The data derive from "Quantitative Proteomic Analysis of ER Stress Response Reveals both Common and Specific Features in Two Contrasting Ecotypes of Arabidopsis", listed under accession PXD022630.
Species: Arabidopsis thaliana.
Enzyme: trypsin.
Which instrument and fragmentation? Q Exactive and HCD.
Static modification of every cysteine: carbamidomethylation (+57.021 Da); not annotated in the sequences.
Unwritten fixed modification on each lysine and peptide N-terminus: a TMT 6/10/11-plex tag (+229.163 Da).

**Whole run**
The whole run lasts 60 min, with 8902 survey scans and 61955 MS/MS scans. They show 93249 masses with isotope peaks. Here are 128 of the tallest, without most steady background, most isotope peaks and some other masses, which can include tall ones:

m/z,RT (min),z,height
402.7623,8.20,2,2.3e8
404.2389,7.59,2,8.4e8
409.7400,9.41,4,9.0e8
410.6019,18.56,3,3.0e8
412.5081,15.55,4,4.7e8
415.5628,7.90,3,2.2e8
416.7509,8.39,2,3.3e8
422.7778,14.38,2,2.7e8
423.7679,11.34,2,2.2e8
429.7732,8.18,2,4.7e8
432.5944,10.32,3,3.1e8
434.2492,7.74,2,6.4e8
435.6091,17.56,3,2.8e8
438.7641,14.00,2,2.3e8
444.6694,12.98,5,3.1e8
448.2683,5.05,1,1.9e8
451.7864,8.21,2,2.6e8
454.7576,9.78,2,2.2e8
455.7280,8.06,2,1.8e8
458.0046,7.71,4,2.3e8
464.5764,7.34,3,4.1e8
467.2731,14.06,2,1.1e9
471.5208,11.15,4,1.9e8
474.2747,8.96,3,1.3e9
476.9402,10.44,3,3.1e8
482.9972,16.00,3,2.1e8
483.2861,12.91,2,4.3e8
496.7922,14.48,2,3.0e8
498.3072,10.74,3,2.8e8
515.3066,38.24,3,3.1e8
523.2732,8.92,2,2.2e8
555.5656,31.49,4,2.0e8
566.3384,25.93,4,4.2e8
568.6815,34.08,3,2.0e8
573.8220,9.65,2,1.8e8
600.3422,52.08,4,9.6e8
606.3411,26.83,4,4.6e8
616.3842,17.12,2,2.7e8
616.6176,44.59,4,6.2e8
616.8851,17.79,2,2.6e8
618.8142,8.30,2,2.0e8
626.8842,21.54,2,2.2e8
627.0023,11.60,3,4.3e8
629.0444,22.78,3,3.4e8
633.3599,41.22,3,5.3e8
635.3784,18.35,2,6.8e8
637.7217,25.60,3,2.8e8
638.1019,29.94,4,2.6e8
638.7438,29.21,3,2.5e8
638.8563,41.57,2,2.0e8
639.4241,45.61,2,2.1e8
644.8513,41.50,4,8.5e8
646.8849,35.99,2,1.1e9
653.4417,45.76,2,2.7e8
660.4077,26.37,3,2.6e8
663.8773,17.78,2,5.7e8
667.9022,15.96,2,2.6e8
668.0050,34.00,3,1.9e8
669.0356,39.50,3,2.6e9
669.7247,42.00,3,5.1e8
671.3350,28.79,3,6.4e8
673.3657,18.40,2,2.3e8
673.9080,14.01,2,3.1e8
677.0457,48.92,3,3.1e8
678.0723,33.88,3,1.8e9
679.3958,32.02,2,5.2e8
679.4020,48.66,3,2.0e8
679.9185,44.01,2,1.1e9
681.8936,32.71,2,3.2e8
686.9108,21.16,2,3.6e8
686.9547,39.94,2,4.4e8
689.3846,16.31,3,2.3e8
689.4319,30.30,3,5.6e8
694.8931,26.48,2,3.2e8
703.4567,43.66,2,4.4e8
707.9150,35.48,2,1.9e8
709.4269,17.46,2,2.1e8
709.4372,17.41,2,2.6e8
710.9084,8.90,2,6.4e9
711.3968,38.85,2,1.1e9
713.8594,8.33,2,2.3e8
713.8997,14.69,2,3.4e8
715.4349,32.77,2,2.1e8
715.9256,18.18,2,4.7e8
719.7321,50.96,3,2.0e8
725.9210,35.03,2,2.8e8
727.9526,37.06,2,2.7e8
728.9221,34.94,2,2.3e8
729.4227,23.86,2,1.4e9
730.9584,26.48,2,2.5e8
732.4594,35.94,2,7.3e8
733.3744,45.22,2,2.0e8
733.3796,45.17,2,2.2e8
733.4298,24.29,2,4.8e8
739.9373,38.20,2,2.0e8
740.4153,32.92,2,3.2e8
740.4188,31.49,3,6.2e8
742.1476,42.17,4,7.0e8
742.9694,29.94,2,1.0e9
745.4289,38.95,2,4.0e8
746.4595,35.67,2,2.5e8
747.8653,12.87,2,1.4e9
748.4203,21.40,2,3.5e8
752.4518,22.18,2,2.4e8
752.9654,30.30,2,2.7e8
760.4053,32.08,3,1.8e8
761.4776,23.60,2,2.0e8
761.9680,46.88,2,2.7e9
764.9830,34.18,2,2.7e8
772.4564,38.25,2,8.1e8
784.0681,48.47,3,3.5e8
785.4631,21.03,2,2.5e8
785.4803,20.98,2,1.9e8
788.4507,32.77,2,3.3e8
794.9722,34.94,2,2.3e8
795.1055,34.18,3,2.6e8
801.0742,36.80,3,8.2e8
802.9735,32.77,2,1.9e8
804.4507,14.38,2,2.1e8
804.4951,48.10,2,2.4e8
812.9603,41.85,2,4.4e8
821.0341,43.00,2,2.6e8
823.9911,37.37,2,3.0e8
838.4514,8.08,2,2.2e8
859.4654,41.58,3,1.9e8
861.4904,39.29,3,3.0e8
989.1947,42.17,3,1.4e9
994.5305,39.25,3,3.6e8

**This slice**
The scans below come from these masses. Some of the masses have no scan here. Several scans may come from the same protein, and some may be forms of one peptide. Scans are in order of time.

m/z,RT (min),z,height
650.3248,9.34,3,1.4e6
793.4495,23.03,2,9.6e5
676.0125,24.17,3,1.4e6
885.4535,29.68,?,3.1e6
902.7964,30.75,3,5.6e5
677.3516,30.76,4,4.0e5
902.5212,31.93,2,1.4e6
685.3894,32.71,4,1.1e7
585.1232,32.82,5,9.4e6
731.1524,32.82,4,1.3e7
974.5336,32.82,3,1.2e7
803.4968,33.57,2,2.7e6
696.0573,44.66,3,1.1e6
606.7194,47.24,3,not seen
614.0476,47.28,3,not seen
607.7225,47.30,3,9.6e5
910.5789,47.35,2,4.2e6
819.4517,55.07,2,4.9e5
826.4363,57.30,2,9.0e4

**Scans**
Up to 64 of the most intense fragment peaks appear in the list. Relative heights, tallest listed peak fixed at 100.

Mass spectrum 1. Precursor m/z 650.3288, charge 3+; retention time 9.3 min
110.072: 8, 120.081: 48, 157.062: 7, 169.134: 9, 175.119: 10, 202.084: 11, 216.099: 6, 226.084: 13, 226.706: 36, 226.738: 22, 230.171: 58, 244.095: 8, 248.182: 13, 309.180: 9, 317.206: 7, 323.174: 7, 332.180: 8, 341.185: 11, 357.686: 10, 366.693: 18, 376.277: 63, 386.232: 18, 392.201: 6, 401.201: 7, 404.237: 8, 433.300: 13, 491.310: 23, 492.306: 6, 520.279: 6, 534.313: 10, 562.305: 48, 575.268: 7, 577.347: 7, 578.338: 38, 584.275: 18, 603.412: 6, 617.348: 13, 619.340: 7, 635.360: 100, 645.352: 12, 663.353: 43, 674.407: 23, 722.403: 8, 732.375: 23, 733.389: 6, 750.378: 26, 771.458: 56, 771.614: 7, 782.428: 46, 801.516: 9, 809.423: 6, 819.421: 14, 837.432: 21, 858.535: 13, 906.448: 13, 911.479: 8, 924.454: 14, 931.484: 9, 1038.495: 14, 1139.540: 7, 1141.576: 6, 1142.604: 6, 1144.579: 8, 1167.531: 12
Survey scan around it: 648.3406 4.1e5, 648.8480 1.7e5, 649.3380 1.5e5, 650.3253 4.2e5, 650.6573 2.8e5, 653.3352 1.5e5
ID: SSSATSSSNEFGSDK
Confidence: 99%
From: EGY1 (AXX17_At5g32360, A0A178U9J2)
Peak identities:
mz,ion
120.081,imm(F)
202.084,internal SN
216.099,internal NE-28
226.084,internal NE-18
230.171,whole tag
244.095,internal NE
309.180,y4-18^2
317.206,b1
376.277,y1
404.237,b2
491.310,y2
492.306,y2 M+1
534.313,a4
562.305,b4
578.338,y3
617.348,y4-18
635.360,y4
645.352,b5-18
663.353,b5
732.375,b6-18
733.389,b6-18 M+1
750.378,b6
782.428,y5
906.448,b8-18
911.479,y6
924.454,b8
1038.495,b9
1139.540,a10
1167.531,b10

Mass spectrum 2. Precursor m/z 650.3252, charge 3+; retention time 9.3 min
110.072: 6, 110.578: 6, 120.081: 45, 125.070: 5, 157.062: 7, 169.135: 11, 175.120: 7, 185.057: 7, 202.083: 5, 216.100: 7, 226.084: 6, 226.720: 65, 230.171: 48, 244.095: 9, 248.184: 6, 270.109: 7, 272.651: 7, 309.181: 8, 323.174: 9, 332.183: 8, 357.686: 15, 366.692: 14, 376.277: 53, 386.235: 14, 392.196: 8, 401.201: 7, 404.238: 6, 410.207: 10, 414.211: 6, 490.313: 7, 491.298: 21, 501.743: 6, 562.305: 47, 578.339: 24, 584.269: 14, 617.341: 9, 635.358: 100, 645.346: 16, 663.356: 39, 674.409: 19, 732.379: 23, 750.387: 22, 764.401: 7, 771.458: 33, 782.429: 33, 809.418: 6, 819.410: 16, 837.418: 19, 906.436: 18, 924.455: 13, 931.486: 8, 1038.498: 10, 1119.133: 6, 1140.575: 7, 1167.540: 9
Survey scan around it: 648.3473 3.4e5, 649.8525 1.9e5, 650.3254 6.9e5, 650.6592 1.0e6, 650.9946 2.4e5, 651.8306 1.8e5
The same precursor as scan 1 and at about the same time. Recurring here: scan 1's b8, b9, b10, y1, y2, y3, y4 and y5.
ID: SSSATSSSNEFGSDK
Confidence: 99%
From: EGY1 (AXX17_At5g32360, A0A178U9J2)
Peak identities:
mz,ion
120.081,imm(F)
202.083,internal SN
216.100,internal NE-28
226.084,internal NE-18
230.171,whole tag
244.095,internal NE
309.181,y4-18^2
376.277,y1
404.238,b2
491.298,y2
562.305,b4
578.339,y3
617.341,y4-18
635.358,y4
645.346,b5-18
663.356,b5
732.379,b6-18
750.387,b6
782.429,y5
809.418,a7
819.410,b7-18
837.418,b7
906.436,b8-18
924.455,b8
1038.498,b9
1167.540,b10

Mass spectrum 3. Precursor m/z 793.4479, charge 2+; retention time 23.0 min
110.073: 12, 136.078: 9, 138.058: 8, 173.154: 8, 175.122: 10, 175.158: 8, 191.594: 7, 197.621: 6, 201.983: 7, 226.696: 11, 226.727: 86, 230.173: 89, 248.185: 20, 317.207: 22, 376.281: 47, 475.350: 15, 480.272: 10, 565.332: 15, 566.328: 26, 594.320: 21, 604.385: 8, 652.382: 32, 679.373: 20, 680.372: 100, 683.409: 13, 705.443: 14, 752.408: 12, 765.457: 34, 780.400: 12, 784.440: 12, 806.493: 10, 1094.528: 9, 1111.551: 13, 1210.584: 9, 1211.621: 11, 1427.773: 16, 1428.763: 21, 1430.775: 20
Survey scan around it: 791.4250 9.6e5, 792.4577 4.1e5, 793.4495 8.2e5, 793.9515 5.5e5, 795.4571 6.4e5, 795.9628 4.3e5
ID: SYNWTTEVK
Confidence: 99%
From: BAG family molecular chaperone regulator 7 (BAG7, Q9LVA0)
Peak identities:
mz,ion
136.078,imm(Y)
230.173,whole tag
317.207,b1
376.281,y1
475.350,y2
480.272,b2
566.328,a3
594.320,b3
705.443,y4
752.408,a4
780.400,b4
784.440,precursor-18^2
806.493,y5
1111.551,b7

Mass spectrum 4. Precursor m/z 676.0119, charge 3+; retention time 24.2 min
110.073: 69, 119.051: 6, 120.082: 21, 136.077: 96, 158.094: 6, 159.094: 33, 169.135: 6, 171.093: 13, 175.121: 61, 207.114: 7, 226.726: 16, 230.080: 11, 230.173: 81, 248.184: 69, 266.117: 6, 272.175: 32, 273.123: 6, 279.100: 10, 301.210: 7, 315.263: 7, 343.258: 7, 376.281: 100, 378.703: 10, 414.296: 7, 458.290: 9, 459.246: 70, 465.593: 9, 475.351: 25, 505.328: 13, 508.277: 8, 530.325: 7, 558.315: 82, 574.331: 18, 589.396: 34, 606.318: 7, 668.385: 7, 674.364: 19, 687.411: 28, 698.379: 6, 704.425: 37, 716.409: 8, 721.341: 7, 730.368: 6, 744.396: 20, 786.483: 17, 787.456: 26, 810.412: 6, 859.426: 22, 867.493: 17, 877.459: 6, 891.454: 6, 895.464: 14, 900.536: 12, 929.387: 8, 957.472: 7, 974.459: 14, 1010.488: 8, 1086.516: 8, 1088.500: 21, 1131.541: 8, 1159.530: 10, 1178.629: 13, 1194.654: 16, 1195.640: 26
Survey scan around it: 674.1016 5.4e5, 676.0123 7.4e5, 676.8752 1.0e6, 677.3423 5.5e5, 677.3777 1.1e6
ID: GGDVWDDGGAYDNVK
Confidence: 99%
From: Jacalin-related lectin 35 (JAL35, O04309)
Peak identities:
mz,ion
136.077,imm(Y)
159.094,imm(W)
230.080,internal DN
230.173,whole tag
279.100,internal YD
376.281,y1
459.246,b3
475.351,y2
530.325,a4
558.315,b4
589.396,y3
704.425,y4
716.409,a5
744.396,b5
859.426,b6
867.493,y5
974.459,b7
1088.500,b9
1131.541,a10
1159.530,b10
Looks chimeric with: LDSEIIYDR/2 at m/z 676.88, with y1 175.121, b2 458.290, b4 674.364, b5 787.456, y7 895.464, b6 900.536, y8 1010.488, b8 1178.629

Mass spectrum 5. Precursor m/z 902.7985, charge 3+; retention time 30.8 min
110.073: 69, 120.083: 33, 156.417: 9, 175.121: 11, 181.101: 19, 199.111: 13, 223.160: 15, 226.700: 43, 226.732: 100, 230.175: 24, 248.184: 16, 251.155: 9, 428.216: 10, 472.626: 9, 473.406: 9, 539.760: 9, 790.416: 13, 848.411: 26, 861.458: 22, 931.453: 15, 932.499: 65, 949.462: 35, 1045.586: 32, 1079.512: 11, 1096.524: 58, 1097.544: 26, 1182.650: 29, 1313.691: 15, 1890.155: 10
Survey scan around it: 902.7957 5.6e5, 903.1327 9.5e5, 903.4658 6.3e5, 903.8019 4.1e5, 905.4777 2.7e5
ID: SQSSNDTFPTVMHIAAATEINSR
Confidence: 90%
From: Fumarate hydratase 1, mitochondrial (FUM1, P93033)
Peak identities:
mz,ion
110.073,imm(H)
120.083,imm(F)
175.121,y1
181.101,internal PT-18
199.111,internal PT
223.160,internal HI-28
230.175,whole tag
251.155,internal HI
790.416,y7
848.411,b6
861.458,y8
931.453,b7-18
932.499,y9
949.462,b7
1045.586,y10
1079.512,b8-17
1096.524,b8
1097.544,b8 M+1
1182.650,y11
1313.691,y12

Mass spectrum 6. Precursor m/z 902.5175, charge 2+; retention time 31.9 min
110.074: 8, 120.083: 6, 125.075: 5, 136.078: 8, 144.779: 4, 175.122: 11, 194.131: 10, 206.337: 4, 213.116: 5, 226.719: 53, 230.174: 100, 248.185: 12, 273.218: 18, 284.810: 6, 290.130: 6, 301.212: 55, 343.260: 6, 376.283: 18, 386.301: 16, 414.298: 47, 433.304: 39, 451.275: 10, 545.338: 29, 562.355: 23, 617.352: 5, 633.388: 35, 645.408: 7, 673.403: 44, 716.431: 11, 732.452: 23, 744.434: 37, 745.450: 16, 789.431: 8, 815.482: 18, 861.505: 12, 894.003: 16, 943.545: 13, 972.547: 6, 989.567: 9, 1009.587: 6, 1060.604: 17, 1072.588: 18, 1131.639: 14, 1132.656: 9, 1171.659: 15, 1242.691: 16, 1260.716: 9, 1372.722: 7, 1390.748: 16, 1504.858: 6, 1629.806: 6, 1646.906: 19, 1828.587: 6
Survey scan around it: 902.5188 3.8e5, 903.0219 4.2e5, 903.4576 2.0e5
ID: AIMQAAQEVAEGK
Confidence: 99%
From: Fumarate hydratase 1, mitochondrial (FUM1, P93033)
Peak identities:
mz,ion
230.174,whole tag
273.218,a1
301.212,b1
376.283,y1
386.301,a2
414.298,b2
433.304,y2
545.338,b3
562.355,y3
633.388,y4
645.408,a4
673.403,b4
732.452,y5
744.434,b5
745.450,b5 M+1
815.482,b6
861.505,y6
894.003,precursor-17^2
943.545,b7
972.547,y7-17
989.567,y7
1060.604,y8
1072.588,b8
1131.639,y9
1132.656,y9 M+1
1171.659,b9
1242.691,b10
1372.722,y11-18
1390.748,y11

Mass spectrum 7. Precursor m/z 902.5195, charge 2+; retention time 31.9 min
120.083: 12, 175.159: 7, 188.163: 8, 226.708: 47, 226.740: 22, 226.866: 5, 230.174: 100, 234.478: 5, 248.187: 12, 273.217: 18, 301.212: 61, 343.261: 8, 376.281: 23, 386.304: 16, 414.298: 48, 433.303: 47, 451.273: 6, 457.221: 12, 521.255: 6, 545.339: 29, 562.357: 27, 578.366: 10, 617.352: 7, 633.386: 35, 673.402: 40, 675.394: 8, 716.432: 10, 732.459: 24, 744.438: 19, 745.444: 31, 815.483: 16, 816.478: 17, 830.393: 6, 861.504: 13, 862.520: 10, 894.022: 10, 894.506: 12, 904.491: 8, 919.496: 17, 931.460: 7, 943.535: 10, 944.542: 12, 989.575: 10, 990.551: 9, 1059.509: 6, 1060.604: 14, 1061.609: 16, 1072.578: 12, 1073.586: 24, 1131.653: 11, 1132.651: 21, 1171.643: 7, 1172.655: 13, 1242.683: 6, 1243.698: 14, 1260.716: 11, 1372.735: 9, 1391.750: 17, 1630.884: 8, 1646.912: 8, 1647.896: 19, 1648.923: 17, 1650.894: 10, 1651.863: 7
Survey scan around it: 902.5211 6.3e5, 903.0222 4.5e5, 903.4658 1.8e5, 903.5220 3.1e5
Same precursor as scan 6 and at about the same time. Shared peaks include that scan's y2, y3, y4, y5, y6, y7, y8 and y9.
ID: AIMQAAQEVAEGK
Confidence: 99%
From: Fumarate hydratase 1, mitochondrial (FUM1, P93033)
Peak identities:
mz,ion
230.174,whole tag
273.217,a1
301.212,b1
376.281,y1
386.304,a2
414.298,b2
433.303,y2
545.339,b3
562.357,y3
633.386,y4
673.402,b4
732.459,y5
744.438,b5
815.483,b6
816.478,b6 M+1
861.504,y6
862.520,y6 M+1
894.022,precursor-17^2
943.535,b7
989.575,y7
1060.604,y8
1061.609,y8 M+1
1072.578,b8
1131.653,y9
1171.643,b9
1242.683,b10
1372.735,y11-18

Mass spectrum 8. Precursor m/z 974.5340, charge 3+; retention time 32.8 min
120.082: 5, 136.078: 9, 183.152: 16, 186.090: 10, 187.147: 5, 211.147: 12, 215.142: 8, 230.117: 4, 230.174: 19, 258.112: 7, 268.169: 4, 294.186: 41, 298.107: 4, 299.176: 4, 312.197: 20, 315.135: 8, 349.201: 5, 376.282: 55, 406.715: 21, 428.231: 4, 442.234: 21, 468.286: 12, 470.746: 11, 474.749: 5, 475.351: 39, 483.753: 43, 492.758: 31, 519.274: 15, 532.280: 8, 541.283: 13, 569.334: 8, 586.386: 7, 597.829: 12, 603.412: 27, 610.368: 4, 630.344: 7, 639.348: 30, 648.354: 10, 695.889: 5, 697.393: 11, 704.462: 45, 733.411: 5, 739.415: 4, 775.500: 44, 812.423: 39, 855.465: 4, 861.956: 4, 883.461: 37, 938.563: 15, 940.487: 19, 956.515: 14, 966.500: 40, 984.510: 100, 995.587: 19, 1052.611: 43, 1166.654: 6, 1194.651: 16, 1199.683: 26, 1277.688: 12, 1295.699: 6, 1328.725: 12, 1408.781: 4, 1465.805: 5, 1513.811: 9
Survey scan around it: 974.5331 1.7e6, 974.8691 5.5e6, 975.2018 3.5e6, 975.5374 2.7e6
ID: THTQDATPLTLGQEFGGYATQVK
Confidence: 99%
From: Fumarate hydratase 1, mitochondrial (FUM1, P93033)
Peak identities:
mz,ion
120.082,imm(F)
136.078,imm(Y)
183.152,internal PL-28
186.090,internal GQ
187.147,internal LT-28
211.147,internal PL
215.142,internal LT
230.117,internal TQ
230.174,whole tag
258.112,internal QE
294.186,internal TPL-18
299.176,internal LGQ
312.197,internal TPL
315.135,internal QDA
349.201,b4^2
376.282,y1
406.715,b5^2
442.234,b6^2
468.286,b2
475.351,y2
483.753,b7-18^2
492.758,b7^2
532.280,b8-18^2
541.283,b8^2
569.334,b3
586.386,y3-17
597.829,b9^2
603.412,y3
610.368,internal PLTLGQ
639.348,b10-18^2
648.354,b10^2
695.889,b11-18^2
697.393,b4
704.462,y4
733.411,b12^2
775.500,y5
812.423,b5
855.465,y14-18^2
861.956,b14^2
883.461,b6
938.563,y6
956.515,a7
966.500,b7-18
984.510,b7
995.587,y7
1052.611,y8
1166.654,a9
1194.651,b9
1199.683,y9
1277.688,b10-18
1295.699,b10
1328.725,y10
1408.781,b11
1465.805,b12
1513.811,y12

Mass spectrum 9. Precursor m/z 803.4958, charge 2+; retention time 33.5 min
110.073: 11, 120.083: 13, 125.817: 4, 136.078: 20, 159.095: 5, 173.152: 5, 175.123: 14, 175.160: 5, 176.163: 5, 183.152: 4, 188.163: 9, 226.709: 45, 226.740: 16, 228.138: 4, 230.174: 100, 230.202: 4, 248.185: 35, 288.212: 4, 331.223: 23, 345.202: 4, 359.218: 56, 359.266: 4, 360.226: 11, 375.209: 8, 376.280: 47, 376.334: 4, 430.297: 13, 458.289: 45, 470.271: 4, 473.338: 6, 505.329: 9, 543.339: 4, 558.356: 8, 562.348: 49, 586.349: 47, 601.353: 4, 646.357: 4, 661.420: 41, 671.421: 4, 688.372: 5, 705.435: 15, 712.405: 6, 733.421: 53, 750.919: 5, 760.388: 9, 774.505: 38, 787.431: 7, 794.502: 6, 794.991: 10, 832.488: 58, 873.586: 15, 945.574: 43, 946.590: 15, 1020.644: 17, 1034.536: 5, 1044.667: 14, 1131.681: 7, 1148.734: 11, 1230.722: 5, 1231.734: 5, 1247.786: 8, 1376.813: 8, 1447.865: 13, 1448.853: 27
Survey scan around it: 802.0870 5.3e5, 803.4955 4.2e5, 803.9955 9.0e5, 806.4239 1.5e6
ID: EVQFVIVGEK
Confidence: 99%
From: ATP synthase subunit gamma, mitochondrial (ATPC, Q96250)
Peak identities:
mz,ion
120.083,imm(F)
228.138,internal VQ
230.174,whole tag
331.223,a1
359.218,b1
360.226,b1 M+1
375.209,internal VQF
376.280,y1
430.297,a2
458.289,b2
505.329,y2
558.356,a3
562.348,y3
586.349,b3
661.420,y4
733.421,b4
774.505,y5
794.502,precursor-18^2
794.991,precursor-17^2
832.488,b5
873.586,y6
945.574,b6
946.590,b6 M+1
1020.644,y7
1131.681,y8-17
1230.722,b9
1231.734,b9 M+1
1247.786,y9

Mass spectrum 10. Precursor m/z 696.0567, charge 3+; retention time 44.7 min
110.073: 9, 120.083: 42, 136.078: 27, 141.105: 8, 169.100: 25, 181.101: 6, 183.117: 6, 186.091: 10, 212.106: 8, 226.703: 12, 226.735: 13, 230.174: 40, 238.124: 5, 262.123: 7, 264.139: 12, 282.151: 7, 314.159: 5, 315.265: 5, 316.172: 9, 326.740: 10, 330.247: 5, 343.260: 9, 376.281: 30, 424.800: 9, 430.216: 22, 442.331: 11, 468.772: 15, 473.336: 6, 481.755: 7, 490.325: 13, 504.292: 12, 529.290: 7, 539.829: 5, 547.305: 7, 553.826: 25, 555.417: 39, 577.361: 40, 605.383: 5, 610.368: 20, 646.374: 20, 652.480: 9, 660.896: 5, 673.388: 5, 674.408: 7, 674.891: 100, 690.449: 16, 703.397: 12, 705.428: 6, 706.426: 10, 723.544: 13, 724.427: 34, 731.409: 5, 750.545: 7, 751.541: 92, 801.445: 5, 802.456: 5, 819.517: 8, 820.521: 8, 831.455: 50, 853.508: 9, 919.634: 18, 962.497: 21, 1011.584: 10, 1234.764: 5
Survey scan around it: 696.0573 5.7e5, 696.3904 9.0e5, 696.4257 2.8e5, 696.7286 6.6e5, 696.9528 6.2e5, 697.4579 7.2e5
ID: ETSVGQMISAYLSNK
Confidence: 99%
From: Thymidylate kinase (ZEU1, Q0WW55)
Peak identities:
mz,ion
136.078,imm(Y)
230.174,whole tag
376.281,y1
430.216,internal GQMI
490.325,y2
529.290,b3-18
547.305,b3
553.826,y8-18^2
577.361,y3
646.374,b4
690.449,y4
703.397,b5
831.455,b6
853.508,y5
962.497,b7
1011.584,y7

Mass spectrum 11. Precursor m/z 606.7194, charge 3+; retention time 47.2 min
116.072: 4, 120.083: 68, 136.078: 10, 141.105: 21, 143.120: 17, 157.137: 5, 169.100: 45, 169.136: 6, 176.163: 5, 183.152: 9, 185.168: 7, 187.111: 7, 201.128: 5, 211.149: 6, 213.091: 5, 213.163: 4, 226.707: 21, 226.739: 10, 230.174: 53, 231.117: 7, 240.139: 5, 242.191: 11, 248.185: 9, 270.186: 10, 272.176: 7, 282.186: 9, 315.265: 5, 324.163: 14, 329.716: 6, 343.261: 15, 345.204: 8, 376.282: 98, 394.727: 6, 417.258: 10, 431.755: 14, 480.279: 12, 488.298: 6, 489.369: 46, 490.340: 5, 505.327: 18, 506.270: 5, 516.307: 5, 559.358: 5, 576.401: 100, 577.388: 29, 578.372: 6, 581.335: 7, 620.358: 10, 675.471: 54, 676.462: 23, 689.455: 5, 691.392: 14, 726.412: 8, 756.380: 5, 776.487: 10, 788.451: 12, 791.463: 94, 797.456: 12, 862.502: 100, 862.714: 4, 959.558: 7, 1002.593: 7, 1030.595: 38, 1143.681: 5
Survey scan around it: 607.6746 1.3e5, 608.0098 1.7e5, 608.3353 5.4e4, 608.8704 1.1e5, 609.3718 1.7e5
ID: IFSVDAPAIVSLK
Confidence: 99%
From: Jacalin-related lectin 35 (JAL35, O04309)
Peak identities:
mz,ion
120.083,imm(F)
141.105,internal AP-28
169.100,internal AP
185.168,internal IV-28
187.111,internal SV
201.128,internal SL
213.163,internal IV
230.174,whole tag
240.139,internal APA
282.186,internal PAI
315.265,a1
343.261,b1
376.282,y1
489.369,y2
559.358,b3-18
576.401,y3
675.471,y4
791.463,b5
862.502,b6
959.558,b7
1002.593,a8
1030.595,b8
1143.681,b9

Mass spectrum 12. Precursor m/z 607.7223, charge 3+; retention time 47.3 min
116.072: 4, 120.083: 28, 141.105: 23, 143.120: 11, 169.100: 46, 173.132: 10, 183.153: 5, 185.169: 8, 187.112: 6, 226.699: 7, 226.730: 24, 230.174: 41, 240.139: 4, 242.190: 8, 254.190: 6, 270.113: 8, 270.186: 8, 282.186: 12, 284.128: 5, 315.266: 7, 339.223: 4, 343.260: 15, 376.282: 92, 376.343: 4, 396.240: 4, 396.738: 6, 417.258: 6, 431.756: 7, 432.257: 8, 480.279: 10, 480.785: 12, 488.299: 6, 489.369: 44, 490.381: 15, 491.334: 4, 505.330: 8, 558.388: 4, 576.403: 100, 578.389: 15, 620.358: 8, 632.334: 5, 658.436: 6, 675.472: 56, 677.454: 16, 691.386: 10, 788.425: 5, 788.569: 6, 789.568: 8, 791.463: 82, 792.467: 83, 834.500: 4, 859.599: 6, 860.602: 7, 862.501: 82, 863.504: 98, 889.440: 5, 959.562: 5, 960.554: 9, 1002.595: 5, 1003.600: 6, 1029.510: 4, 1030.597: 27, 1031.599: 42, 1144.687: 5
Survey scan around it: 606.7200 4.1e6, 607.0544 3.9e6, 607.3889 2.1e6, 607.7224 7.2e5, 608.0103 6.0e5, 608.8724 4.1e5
ID: IFSVDAPAIVSLK picked at isotope +3
Confidence: 99%
From: Jacalin-related lectin 35 (JAL35, O04309)
Peak identities:
mz,ion
120.083,imm(F)
141.105,internal AP-28
169.100,internal AP
187.112,internal SV
230.174,whole tag
240.139,internal APA
282.186,internal PAI
284.128,internal DAP
315.266,a1
343.260,b1
376.282,y1
489.369,y2
490.381,y2 M+1
558.388,y3-18
576.403,y3
675.472,y4
791.463,b5
792.467,b5 M+1
834.500,a6
859.599,y6
860.602,y6 M+1
862.501,b6
863.504,b6 M+1
959.562,b7
960.554,b7 M+1
1002.595,a8
1003.600,a8 M+1
1030.597,b8
1031.599,b8 M+1

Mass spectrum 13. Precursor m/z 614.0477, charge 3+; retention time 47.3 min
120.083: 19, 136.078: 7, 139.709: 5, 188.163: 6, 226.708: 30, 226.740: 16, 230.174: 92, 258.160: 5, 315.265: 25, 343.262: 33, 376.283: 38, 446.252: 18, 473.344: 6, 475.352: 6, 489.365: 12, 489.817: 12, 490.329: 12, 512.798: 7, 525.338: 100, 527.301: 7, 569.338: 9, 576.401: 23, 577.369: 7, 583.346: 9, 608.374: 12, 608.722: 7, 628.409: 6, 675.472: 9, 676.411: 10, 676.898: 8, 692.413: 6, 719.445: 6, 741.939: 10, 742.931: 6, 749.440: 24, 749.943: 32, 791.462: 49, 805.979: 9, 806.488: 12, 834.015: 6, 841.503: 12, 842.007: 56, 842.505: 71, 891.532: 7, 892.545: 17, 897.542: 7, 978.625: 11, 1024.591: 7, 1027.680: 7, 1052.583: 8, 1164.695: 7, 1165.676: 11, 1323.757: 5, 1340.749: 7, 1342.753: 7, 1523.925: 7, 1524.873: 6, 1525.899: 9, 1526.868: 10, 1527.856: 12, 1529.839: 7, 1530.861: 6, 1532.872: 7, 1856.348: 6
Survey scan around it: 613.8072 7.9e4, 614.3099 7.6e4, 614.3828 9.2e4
ID: no peptide assigned

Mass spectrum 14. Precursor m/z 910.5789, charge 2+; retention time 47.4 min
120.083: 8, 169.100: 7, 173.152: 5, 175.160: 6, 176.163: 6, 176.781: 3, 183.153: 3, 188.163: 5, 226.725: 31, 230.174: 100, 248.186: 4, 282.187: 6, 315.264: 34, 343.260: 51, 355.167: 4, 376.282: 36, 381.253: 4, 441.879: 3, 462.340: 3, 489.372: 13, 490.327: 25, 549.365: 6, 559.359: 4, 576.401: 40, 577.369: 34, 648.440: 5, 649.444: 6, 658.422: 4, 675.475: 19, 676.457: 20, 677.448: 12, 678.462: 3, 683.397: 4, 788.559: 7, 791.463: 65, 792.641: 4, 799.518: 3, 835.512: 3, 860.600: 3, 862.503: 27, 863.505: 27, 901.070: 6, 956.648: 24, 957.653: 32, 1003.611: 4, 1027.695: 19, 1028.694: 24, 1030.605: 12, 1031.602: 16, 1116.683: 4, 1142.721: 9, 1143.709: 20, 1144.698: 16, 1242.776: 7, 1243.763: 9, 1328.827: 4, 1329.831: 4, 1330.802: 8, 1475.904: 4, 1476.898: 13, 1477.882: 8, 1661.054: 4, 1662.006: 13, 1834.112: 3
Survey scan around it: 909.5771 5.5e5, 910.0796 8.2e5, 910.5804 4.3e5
ID: IFSVDAPAIVSLK picked at isotope +2
Confidence: 99%
From: Jacalin-related lectin 35 (JAL35, O04309)
Peak identities:
mz,ion
120.083,imm(F)
169.100,internal AP
230.174,whole tag
282.187,internal PAI
315.264,a1
343.260,b1
355.167,internal DAPA
376.282,y1
381.253,internal PAIV
462.340,a2
489.372,y2
490.327,b2
549.365,a3
559.359,b3-18
576.401,y3
577.369,b3
658.422,b4-18
675.475,y4
788.559,y5
791.463,b5
862.503,b6
863.505,b6 M+1
901.070,precursor-17^2
956.648,y7
957.653,y7 M+1
1027.695,y8
1028.694,y8 M+1
1030.605,b8
1031.602,b8 M+1
1142.721,y9
1143.709,b9
1144.698,b9 M+1
1242.776,b10
1243.763,b10 M+1
1328.827,y11
1329.831,y11 M+1
1475.904,y12
1476.898,y12 M+1
1477.882,y12 M+2

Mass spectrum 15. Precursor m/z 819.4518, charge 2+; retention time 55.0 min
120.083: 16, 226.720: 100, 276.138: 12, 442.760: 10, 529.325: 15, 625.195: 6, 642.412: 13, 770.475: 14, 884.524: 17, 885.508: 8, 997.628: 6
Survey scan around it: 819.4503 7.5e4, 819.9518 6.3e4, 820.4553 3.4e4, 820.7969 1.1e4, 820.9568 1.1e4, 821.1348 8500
ID: GEILQNLAEFQF
Confidence: 90%
From: ATP synthase subunit gamma, mitochondrial (ATPC, Q96250)
Peak identities:
mz,ion
120.083,imm(F)
276.138,y2-18
529.325,b3
642.412,b4
770.475,b5
884.524,b6
997.628,b7

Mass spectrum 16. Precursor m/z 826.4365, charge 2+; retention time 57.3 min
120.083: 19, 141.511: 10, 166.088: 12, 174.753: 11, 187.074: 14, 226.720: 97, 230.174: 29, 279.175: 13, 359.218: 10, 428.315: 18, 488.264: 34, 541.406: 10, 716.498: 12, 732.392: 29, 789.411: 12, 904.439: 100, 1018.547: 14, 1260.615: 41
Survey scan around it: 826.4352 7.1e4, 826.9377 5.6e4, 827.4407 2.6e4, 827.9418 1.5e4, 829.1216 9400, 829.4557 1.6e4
ID: EEPFGDLGEGILF
Confidence: 99%
From: EGY1 (AXX17_At5g32360, A0A178U9J2)
Peak identities:
mz,ion
120.083,imm(F)
166.088,y1
187.074,internal GE
230.174,whole tag
279.175,y2
359.218,b1
488.264,b2
732.392,b4
789.411,b5
904.439,b6
1260.615,b10

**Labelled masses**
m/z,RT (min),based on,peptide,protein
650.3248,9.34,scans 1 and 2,SSSATSSSNEFGSDK,EGY1 (A0A178U9J2)
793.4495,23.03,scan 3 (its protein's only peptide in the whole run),SYNWTTEVK,BAG7 (rests on one peptide)
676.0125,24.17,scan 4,GGDVWDDGGAYDNVK,JAL35
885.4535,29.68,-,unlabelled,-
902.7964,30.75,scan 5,SQSSNDTFPTVMHIAAATEINSR,FUM1
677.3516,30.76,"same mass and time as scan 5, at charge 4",SQSSNDTFPTVMHIAAATEINSR,FUM1
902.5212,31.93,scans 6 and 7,AIMQAAQEVAEGK,FUM1
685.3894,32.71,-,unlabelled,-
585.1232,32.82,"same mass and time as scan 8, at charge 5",THTQDATPLTLGQEFGGYATQVK,FUM1
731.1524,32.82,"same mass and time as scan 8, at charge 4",THTQDATPLTLGQEFGGYATQVK,FUM1
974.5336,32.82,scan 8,THTQDATPLTLGQEFGGYATQVK,FUM1
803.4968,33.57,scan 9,EVQFVIVGEK,ATPC
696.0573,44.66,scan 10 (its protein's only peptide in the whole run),ETSVGQMISAYLSNK,ZEU1 (rests on one peptide)
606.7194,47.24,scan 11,IFSVDAPAIVSLK,JAL35
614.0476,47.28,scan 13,unlabelled,-
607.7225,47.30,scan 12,IFSVDAPAIVSLK picked at isotope +3,JAL35
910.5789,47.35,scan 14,IFSVDAPAIVSLK picked at isotope +2,JAL35
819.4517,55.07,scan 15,GEILQNLAEFQF,ATPC
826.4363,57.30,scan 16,EEPFGDLGEGILF,EGY1 (A0A178U9J2)

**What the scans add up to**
- Scans 1, 2 and 16: 2 peptides of EGY1 (AXX17_At5g32360, A0A178U9J2). These scans cover residues 95-109 and 162-174 of its 548 residues.
- Scans 4, 11, 12 and 14: 2 peptides of Jacalin-related lectin 35 (JAL35, O04309). These scans cover residues 166-180 and 388-400 of its 451 residues.
- Scans 5, 6, 7 and 8: 3 peptides of Fumarate hydratase 1, mitochondrial (FUM1, P93033). These scans cover residues 101-113, 165-187 and 215-237 of its 492 residues.
- Scans 9 and 15: 2 peptides of ATP synthase subunit gamma, mitochondrial (ATPC, Q96250). These scans cover residues 141-150 and 247-258 of its 325 residues.